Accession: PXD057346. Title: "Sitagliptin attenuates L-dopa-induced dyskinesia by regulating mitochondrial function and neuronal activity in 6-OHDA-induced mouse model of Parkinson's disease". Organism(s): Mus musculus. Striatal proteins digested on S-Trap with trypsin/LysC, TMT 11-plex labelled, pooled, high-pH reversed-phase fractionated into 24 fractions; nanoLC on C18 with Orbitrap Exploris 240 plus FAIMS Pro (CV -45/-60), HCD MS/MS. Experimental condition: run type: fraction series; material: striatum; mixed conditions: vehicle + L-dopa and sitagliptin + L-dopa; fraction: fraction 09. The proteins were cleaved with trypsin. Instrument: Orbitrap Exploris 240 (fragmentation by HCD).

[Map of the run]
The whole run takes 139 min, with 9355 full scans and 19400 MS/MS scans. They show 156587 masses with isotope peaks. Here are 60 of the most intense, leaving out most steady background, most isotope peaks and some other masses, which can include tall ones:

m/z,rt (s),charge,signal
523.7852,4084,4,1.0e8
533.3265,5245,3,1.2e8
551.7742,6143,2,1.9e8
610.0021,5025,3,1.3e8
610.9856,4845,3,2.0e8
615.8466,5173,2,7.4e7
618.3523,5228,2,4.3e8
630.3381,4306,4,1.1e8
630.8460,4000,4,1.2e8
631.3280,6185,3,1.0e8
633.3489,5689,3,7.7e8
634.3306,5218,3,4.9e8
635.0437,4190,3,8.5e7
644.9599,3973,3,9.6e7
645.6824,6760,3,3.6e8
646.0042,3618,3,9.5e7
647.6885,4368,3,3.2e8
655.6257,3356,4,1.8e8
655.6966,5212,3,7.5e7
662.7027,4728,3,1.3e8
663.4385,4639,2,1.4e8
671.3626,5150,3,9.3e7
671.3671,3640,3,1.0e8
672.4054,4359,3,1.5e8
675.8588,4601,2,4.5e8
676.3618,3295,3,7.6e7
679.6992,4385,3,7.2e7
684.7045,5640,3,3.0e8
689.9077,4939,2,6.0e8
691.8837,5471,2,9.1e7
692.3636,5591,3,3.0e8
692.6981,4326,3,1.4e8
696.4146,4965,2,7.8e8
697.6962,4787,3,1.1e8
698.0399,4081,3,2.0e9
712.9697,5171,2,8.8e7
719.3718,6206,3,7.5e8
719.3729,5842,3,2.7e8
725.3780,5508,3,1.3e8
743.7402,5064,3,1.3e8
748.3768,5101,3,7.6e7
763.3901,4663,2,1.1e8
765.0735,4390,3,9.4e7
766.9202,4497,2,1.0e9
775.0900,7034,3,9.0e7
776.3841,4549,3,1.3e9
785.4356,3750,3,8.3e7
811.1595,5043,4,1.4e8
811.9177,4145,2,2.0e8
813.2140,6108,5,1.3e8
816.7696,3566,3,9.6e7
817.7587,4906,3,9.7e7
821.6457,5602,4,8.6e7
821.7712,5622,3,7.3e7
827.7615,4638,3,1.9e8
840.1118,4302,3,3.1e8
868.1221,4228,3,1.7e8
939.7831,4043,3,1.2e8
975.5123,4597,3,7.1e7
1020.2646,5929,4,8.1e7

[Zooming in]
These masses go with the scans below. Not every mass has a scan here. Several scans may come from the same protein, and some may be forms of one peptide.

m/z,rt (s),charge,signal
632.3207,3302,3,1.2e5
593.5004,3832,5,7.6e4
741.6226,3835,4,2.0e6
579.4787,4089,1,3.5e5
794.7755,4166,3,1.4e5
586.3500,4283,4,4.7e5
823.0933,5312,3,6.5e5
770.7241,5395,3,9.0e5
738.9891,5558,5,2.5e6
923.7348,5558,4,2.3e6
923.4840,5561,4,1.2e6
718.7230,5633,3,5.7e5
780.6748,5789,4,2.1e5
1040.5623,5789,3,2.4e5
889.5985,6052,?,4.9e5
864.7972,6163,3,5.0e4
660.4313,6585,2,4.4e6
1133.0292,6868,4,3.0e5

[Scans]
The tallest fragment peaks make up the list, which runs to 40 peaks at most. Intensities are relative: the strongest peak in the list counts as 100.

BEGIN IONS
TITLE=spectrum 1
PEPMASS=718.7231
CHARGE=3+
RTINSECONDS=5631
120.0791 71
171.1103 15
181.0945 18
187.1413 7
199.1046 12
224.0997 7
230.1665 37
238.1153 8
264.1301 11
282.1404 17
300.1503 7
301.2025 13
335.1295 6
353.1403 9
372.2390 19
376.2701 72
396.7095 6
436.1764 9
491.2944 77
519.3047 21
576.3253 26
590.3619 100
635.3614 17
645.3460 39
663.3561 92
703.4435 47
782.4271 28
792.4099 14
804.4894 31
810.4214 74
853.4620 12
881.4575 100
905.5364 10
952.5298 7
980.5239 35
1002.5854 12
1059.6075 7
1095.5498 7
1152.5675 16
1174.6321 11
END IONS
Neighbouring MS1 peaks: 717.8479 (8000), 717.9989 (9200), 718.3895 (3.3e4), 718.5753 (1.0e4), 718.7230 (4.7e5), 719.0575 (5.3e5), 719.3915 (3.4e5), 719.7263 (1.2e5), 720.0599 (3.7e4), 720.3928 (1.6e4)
Assignments: 376.2701 y1, 491.2944 y2, 590.3619 y3, 703.4435 y4, 804.4894 y5, 905.5364 y6, 1002.5854 y7, 1059.6075 y8, 1174.6321 y9, 301.2025 b1, 372.2390 b2, 519.3047 b3, 576.3253 b4, 663.3561 b5, 810.4214 b6, 881.4575 b7, 980.5239 b8, 1095.5498 b9, 1152.5675 b10, 645.3460 b5-H2O, 792.4099 b6-H2O, 635.3614 a5, 782.4271 a6, 853.4620 a7, 952.5298 a8, 171.1103 internal AV, 181.0945 internal PT-H2O, 199.1046 internal PT, 282.1404 internal PTT-H2O, 300.1503 internal PTT, 120.0791 immonium F, 230.1665 whole tag
Sequences that fit:
1) [TMT6plex]-AAFGSFAVN[Deamidated]GPTTLVDK[TMT6plex]	99%
Source protein: Nuclear pore complex protein Nup50 (Nup50, Q9JIH2)

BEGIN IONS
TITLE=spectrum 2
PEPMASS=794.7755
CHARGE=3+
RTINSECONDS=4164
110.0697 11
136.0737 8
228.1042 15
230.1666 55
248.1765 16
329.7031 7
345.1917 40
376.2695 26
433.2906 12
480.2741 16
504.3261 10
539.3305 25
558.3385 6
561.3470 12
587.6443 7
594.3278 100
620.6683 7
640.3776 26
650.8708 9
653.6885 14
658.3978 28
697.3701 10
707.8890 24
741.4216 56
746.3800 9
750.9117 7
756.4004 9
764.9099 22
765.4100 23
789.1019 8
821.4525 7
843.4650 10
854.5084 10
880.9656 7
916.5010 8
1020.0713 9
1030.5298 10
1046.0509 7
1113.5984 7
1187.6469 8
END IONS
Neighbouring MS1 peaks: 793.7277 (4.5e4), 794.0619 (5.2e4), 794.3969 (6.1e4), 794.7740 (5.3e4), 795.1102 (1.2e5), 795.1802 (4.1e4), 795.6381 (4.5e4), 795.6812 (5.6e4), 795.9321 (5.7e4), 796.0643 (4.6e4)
Assignments: 376.2695 y1, 539.3305 y2, 640.3776 y3, 741.4216 y4, 854.5084 y5, 345.1917 b1, 480.2741 b4(2+), 1187.6469 b6, 594.3278 b6(2+), 650.8708 b7(2+), 707.8890 b8(2+), 764.9099 b9(2+), 821.4525 b10(2+), 756.4004 b9-NH3(2+), 789.1019 precursor-NH3(3+), 136.0737 immonium Y, 230.1666 whole tag, 765.4100 b9(2+)+i
Sequences that fit:
1) [TMT6plex]-N[Deamidated]K[TMT6plex]QELDINNITTYK[TMT6plex]	99%
Source protein: Calbindin (Calb1, P12658)

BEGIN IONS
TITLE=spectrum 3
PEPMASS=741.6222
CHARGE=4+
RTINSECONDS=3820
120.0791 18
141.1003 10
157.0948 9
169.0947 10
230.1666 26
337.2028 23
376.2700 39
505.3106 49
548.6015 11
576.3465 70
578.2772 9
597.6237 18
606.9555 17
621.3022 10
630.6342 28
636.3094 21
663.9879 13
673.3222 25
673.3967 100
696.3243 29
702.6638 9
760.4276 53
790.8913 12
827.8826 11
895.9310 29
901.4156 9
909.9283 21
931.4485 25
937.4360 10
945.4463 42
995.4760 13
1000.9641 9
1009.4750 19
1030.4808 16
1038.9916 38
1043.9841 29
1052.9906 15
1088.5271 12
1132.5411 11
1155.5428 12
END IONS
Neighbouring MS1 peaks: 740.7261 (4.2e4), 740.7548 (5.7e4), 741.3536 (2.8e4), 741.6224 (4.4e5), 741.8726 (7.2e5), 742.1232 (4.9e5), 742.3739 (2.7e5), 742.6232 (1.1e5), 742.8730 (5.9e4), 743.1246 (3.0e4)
Assignments: 376.2700 y1, 505.3106 y2, 576.3465 y3, 673.3967 y4, 337.2028 y4(2+), 760.4276 y5, 1155.5428 b8, 578.2772 b8(2+), 909.9283 b13(2+), 606.9555 b13(3+), 945.4463 b14(2+), 630.6342 b14(3+), 1009.4750 b15(2+), 673.3222 b15(3+), 1052.9906 b16(2+), 827.8826 b12-NH3(2+), 901.4156 b13-NH3(2+), 1000.9641 b15-NH3(2+), 1043.9841 b16-H2O(2+), 141.1003 internal PA-CO, 169.0947 internal PA, 120.0791 immonium F, 230.1666 whole tag
Sequences that fit:
1) [TMT6plex]-RYFGGTEDRLSC[Carbamidomethyl]FAQSVSPAEK[TMT6plex]	90%
Source protein: Fascin (Fscn1, Q61553)

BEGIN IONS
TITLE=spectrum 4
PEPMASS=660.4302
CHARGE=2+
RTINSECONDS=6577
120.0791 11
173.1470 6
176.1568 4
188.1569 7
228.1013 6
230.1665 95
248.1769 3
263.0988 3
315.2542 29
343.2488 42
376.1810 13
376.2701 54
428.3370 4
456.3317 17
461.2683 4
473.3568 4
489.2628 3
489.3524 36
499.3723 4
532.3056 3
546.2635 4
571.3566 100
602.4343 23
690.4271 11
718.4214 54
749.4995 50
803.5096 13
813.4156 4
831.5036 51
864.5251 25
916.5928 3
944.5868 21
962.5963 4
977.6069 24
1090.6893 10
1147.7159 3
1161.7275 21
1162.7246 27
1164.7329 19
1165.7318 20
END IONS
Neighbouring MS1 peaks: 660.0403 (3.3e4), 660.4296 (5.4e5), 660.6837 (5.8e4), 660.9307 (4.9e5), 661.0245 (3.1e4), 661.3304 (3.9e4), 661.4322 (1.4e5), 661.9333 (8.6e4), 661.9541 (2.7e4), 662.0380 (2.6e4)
Assignments: 376.2701 y1, 489.3524 y2, 602.4343 y3, 749.4995 y4, 864.5251 y5, 977.6069 y6, 343.2488 b1, 456.3317 b2, 571.3566 b3, 718.4214 b4, 831.5036 b5, 944.5868 b6, 315.2542 a1, 428.3370 a2, 690.4271 a4, 803.5096 a5, 916.5928 a6, 263.0988 internal DF, 376.1810 internal LDF, 489.2628 internal LDFL, 120.0791 immonium F, 230.1665 whole tag
Sequences that fit:
1) [TMT6plex]-LLDFLIK[TMT6plex]	60%
2) [TMT6plex]-LLDFILK[TMT6plex]	35%
Leucine and isoleucine cannot be told apart here.
Source protein: Metabotropic glutamate receptor 1 (Grm1, P97772)

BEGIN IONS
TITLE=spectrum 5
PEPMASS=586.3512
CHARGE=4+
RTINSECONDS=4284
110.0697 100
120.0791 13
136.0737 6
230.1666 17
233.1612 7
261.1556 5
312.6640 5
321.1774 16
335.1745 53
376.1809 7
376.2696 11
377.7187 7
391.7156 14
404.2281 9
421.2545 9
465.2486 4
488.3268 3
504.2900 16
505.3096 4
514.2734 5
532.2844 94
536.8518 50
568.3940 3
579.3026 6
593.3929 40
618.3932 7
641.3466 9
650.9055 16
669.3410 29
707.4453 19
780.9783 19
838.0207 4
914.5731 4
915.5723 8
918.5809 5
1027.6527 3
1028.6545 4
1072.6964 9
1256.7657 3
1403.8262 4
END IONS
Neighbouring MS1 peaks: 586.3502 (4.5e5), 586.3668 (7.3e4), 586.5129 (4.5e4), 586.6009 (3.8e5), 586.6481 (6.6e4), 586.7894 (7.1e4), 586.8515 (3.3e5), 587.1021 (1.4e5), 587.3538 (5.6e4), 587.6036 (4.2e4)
Assignments: 376.2696 y1, 505.3096 y2, 618.3932 y3, 488.3268 y4(2+), 1072.6964 y5, 536.8518 y5(2+), 593.3929 y6(2+), 650.9055 y7(2+), 707.4453 y8(2+), 780.9783 y9(2+), 404.2281 b2, 532.2844 b3, 669.3410 b4, 335.1745 b4(2+), 391.7156 b5(2+), 465.2486 b6(2+), 579.3026 b8(2+), 514.2734 b3-H2O, 504.2900 a3, 641.3466 a4, 233.1612 internal LF-CO, 261.1556 internal LF, 376.1809 internal FLD, 568.3940 internal LPK[TMT6plex], 110.0697 immonium H, 120.0791 immonium F, 230.1666 whole tag
Sequences that fit:
1) [TMT6plex]-SSQHLFLDLPK[TMT6plex]LEK[TMT6plex]	99%
Source protein: Methionine--tRNA ligase, cytoplasmic (Mars1, Q68FL6)

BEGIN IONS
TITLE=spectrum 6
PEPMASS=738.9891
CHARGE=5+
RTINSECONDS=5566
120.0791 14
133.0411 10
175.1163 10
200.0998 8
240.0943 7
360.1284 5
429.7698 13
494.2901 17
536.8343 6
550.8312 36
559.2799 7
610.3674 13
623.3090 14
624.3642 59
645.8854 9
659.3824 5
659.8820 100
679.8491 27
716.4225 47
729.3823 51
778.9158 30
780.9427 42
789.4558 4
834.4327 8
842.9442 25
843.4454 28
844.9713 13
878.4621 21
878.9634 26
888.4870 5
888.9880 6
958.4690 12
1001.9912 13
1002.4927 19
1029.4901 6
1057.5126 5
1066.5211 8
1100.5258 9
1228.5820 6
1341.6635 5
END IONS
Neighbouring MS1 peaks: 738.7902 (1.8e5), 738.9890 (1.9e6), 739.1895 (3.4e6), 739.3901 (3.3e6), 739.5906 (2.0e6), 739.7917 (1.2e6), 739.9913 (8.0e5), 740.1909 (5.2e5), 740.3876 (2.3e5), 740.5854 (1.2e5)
Assignments: 175.1163 y1, 559.2799 y10(2+), 623.3090 y11(2+), 679.8491 y12(2+), 729.3823 y13(2+), 778.9158 y14(2+), 842.9442 y15(2+), 878.4621 y16(2+), 958.4690 y17(2+), 1001.9912 y18(2+), 429.7698 b4(2+), 494.2901 b5(2+), 550.8312 b6(2+), 624.3642 b7(2+), 659.8820 b8(2+), 716.4225 b9(2+), 780.9427 b10(2+), 844.9713 b11(2+), 888.4870 b12(2+), 1029.4901 y9-NH3, 1100.5258 y10-NH3, 1228.5820 y11-NH3, 1341.6635 y12-NH3, 834.4327 y15-NH3(2+), 1057.5126 y19-NH3(2+), 200.0998 internal AQ, 360.1284 internal C[Carbamidomethyl]AQ, 120.0791 immonium F, 133.0411 immonium C(cam), 843.4454 y15(2+)+i, 878.9634 y16(2+)+i, 888.9880 b12(2+)+i, 1002.4927 y18(2+)+i
Sequences that fit:
1) [TMT6plex]-VGK[TMT6plex]DELFALEQSC[Carbamidomethyl]AQVVLQAANERNVSTR	99%
Source protein: Fascin (Fscn1, Q61553)

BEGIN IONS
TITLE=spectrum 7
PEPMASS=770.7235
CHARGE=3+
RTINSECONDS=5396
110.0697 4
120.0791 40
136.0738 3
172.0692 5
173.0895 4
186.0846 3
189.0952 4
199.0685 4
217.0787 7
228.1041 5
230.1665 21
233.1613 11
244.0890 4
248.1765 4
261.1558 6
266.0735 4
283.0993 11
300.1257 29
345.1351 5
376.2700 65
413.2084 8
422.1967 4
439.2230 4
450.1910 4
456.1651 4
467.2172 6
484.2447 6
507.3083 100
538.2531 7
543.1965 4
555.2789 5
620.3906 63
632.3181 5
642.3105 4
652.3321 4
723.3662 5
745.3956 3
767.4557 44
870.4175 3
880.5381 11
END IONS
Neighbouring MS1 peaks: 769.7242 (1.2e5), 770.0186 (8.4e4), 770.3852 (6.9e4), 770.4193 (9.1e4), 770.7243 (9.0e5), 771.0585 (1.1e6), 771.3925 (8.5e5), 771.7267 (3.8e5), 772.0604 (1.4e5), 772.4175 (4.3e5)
Assignments: 376.2700 y1, 507.3083 y2, 620.3906 y3, 767.4557 y4, 880.5381 y5, 172.0692 b2, 300.1257 b3, 413.2084 b4, 484.2447 b5, 555.2789 b6, 642.3105 b7, 870.4175 b9, 283.0993 b3-NH3, 467.2172 b5-NH3, 538.2531 b6-NH3, 723.3662 b8-H2O, 173.0895 internal TA, 186.0846 internal GQ, 199.0685 internal SE-H2O, 217.0787 internal SE, 233.1613 internal LF-CO, 244.0890 internal AGD, 261.1558 internal LF, 345.1351 internal TAGD, 120.0791 immonium F, 230.1665 whole tag
Sequences that fit:
1) NGQLAASVETAGDSELFLMK[TMT6plex]	99%
Source protein: Fascin (Fscn1, Q61553)

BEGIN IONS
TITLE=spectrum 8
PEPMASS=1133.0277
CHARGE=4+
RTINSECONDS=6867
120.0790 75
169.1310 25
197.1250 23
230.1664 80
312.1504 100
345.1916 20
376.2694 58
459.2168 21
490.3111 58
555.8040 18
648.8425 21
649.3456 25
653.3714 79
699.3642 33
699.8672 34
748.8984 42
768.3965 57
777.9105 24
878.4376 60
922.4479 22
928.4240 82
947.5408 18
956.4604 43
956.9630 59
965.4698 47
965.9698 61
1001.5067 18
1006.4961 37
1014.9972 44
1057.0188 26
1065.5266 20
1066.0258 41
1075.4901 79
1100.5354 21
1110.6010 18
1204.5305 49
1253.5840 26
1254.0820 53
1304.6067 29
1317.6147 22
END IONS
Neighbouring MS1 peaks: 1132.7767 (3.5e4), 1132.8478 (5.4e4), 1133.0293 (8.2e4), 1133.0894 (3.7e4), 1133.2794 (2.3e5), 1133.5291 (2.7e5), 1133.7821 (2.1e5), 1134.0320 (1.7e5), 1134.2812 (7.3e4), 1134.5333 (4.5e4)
Assignments: 376.2694 y1, 490.3111 y2, 653.3714 y3, 768.3965 y4, 928.4240 y5, 1075.4901 y6, 1204.5305 y7, 1317.6147 y8, 345.1916 b1, 947.5408 b5, 1110.6010 b6, 555.8040 b6(2+), 648.8425 b7(2+), 699.3642 b8(2+), 748.8984 b9(2+), 878.4376 b12(2+), 965.4698 b14(2+), 1014.9972 b15(2+), 1065.5266 b16(2+), 1253.5840 b20(2+), 956.4604 b14-H2O(2+), 956.9630 b14-NH3(2+), 1006.4961 b15-NH3(2+), 1057.0188 b16-NH3(2+), 1100.5354 b17-NH3(2+), 169.1310 internal PV-CO, 197.1250 internal PV, 312.1504 internal PVD, 459.2168 internal PVDF, 120.0790 immonium F, 230.1664 whole tag, 649.3456 b7(2+)+i, 699.8672 b8(2+)+i, 965.9698 b14(2+)+i, 1066.0258 b16(2+)+i, 1254.0820 b20(2+)+i
Sequences that fit:
1) [TMT6plex]-DSTGK[TMT6plex]YWTVGSDSSVTSSSDTPVDFFLEFC[Carbamidomethyl]DYNK[TMT6plex]	99%
Source protein: Fascin (Fscn1, Q61553)

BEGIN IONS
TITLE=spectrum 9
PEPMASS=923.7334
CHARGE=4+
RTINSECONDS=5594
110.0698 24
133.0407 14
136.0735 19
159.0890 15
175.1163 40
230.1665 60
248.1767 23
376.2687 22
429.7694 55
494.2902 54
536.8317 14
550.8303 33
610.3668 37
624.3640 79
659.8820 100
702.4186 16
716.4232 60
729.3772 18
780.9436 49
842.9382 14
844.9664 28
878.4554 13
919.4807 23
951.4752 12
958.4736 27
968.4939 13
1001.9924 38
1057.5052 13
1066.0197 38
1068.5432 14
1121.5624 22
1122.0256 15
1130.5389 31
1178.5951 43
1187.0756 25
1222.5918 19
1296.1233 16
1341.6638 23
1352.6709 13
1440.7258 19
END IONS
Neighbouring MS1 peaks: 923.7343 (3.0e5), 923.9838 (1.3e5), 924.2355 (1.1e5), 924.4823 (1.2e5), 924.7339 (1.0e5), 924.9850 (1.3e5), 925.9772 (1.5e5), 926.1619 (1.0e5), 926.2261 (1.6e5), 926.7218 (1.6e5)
Assignments: 175.1163 y1, 729.3772 y13(2+), 842.9382 y15(2+), 878.4554 y16(2+), 958.4736 y17(2+), 1001.9924 y18(2+), 1066.0197 y19(2+), 1130.5389 y20(2+), 1187.0756 y21(2+), 1222.5918 y22(2+), 1296.1233 y23(2+), 1352.6709 y24(2+), 1121.5624 y28(3+), 429.7694 b4(2+), 494.2902 b5(2+), 550.8303 b6(2+), 624.3640 b7(2+), 659.8820 b8(2+), 716.4232 b9(2+), 780.9436 b10(2+), 844.9664 b11(2+), 968.4939 b13(2+), 1341.6638 y12-NH3, 1440.7258 y13-NH3, 1057.5052 y19-NH3(2+), 1122.0256 y20-NH3(2+), 133.0407 immonium C(cam), 230.1665 whole tag
Sequences that fit:
1) [TMT6plex]-VGK[TMT6plex]DELFALEQSC[Carbamidomethyl]AQVVLQAANERNVSTR isolated at M+1	90%
Source protein: Fascin (Fscn1, Q61553)

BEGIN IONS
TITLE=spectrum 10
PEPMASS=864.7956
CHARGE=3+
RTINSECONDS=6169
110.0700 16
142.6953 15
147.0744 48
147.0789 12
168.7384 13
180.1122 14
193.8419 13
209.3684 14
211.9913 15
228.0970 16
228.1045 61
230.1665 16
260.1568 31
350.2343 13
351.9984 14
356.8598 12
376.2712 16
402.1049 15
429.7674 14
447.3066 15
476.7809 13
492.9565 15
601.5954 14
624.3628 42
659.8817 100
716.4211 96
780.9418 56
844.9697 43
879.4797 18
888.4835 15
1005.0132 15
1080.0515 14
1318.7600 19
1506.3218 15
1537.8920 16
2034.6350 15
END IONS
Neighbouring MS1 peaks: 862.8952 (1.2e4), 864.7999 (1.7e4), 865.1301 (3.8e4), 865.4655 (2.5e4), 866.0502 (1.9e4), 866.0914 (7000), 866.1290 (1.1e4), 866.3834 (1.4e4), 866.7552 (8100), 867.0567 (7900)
Against scan 6, the neutral mass is about 1098.54 Da lighter. Recurring here: that scan's b4(2+), b7(2+), b8(2+), b9(2+), b10(2+), b11(2+) and b12(2+).
Assignments: 147.0744 y1, 260.1568 y2, 429.7674 b4(2+), 624.3628 b7(2+), 1318.7600 b8, 659.8817 b8(2+), 716.4211 b9(2+), 780.9418 b10(2+), 844.9697 b11(2+), 888.4835 b12(2+), 879.4797 b12-H2O(2+), 230.1665 whole tag
Sequences that fit:
1) [TMT6plex]-VGK[TMT6plex]DELFALEQSC[Carbamidomethyl]AQVVLQ	90%
Source protein: Fascin (Fscn1, Q61553)

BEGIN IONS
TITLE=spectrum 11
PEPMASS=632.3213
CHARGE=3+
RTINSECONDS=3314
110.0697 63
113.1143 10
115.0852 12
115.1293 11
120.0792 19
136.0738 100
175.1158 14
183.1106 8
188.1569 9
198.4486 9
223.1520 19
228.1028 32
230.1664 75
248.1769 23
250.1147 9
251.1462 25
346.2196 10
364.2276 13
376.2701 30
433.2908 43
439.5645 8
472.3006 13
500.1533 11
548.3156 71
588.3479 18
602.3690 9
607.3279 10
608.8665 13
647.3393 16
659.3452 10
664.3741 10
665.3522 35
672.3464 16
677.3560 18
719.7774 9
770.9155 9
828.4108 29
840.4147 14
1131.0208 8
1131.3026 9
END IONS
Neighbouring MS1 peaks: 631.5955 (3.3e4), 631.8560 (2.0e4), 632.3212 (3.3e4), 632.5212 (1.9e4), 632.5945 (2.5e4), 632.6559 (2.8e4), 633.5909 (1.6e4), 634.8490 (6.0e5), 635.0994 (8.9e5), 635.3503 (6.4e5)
Assignments: 376.2701 y1, 433.2908 y2, 548.3156 y3, 677.3560 y4, 840.4147 y5, 251.1462 b2, 364.2276 b3, 665.3522 b6, 828.4108 b7, 659.3452 y4-H2O, 346.2196 b3-H2O, 647.3393 b6-H2O, 223.1520 a2, 110.0697 immonium H, 136.0738 immonium Y, 230.1664 whole tag
Sequences that fit:
1) HIIATEYLNYEDGK[TMT6plex]	99%
Source protein: Methionine--tRNA ligase, cytoplasmic (Mars1, Q68FL6)

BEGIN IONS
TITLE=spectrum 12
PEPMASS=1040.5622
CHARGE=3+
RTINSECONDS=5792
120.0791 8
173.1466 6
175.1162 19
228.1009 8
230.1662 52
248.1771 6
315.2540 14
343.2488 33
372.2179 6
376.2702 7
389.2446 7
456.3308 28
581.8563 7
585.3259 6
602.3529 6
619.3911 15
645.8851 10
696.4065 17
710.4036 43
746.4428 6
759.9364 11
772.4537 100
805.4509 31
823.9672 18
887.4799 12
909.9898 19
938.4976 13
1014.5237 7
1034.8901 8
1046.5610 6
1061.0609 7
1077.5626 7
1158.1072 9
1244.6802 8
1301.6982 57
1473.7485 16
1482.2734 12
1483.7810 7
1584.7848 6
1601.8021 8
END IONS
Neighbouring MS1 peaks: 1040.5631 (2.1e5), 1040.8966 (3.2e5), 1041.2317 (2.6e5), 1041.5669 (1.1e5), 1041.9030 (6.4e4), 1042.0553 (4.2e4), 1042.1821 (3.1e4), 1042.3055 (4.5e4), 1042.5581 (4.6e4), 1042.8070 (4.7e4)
Assignments: 175.1162 y1, 389.2446 y3, 602.3529 y5, 772.4537 y7, 887.4799 y8, 1244.6802 y11, 1301.6982 y12, 1473.7485 y14, 1601.8021 y15, 1158.1072 y19(2+), 343.2488 b1, 456.3308 b2, 619.3911 b3, 805.4509 b5, 581.8563 b6(2+), 645.8851 b7(2+), 710.4036 b8(2+), 759.9364 b9(2+), 823.9672 b10(2+), 909.9898 b12(2+), 938.4976 b13(2+), 372.2179 y3-NH3, 585.3259 y5-NH3, 1584.7848 y15-NH3, 315.2540 a1, 1034.8901 precursor-NH3(3+), 120.0791 immonium F, 230.1662 whole tag
Sequences that fit:
1) [TMT6plex]-LIYADK[TMT6plex]QEVQGDGPFLDGINVTIR	99%
Source protein: Ubiquitin-protein ligase E3C (Ube3c, Q80U95)

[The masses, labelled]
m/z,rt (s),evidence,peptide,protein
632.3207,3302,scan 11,HIIATEYLNYEDGK[TMT6plex],Mars1
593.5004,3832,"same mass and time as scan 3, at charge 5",[TMT6plex]-RYFGGTEDRLSC[Carbamidomethyl]FAQSVSPAEK[TMT6plex],Fscn1
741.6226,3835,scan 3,[TMT6plex]-RYFGGTEDRLSC[Carbamidomethyl]FAQSVSPAEK[TMT6plex],Fscn1
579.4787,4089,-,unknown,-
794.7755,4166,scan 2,[TMT6plex]-N[Deamidated]K[TMT6plex]QELDINNITTYK[TMT6plex],Calb1
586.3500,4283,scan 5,[TMT6plex]-SSQHLFLDLPK[TMT6plex]LEK[TMT6plex],Mars1
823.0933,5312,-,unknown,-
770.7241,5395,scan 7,NGQLAASVETAGDSELFLMK[TMT6plex],Fscn1
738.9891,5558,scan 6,[TMT6plex]-VGK[TMT6plex]DELFALEQSC[Carbamidomethyl]AQVVLQAANERNVSTR,Fscn1
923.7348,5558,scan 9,[TMT6plex]-VGK[TMT6plex]DELFALEQSC[Carbamidomethyl]AQVVLQAANERNVSTR isolated at M+1,Fscn1
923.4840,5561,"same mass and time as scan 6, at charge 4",[TMT6plex]-VGK[TMT6plex]DELFALEQSC[Carbamidomethyl]AQVVLQAANERNVSTR,Fscn1
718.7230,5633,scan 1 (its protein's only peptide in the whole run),[TMT6plex]-AAFGSFAVN[Deamidated]GPTTLVDK[TMT6plex],Nup50 (rests on one peptide)
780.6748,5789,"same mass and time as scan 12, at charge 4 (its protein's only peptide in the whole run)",[TMT6plex]-LIYADK[TMT6plex]QEVQGDGPFLDGINVTIR,Ube3c (rests on one peptide)
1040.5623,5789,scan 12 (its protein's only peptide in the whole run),[TMT6plex]-LIYADK[TMT6plex]QEVQGDGPFLDGINVTIR,Ube3c (rests on one peptide)
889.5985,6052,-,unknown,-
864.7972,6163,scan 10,[TMT6plex]-VGK[TMT6plex]DELFALEQSC[Carbamidomethyl]AQVVLQ,Fscn1
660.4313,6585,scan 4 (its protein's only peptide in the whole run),[TMT6plex]-LLDFLIK[TMT6plex] (I or L uncertain),Grm1 (rests on one peptide)
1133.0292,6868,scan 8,[TMT6plex]-DSTGK[TMT6plex]YWTVGSDSSVTSSSDTPVDFFLEFC[Carbamidomethyl]DYNK[TMT6plex],Fscn1

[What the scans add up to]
- Scans 3, 6, 7, 8, 9 and 10: 5 peptides of Fascin (Fscn1, Q61553). These scans cover residues 110-131, 248-276, 360-379 and 427-460 of its 493 residues.
- Scans 5 and 11: 2 peptides of Methionine--tRNA ligase, cytoplasmic (Mars1, Q68FL6). These scans cover residues 448-461 and 582-595 of its 902 residues.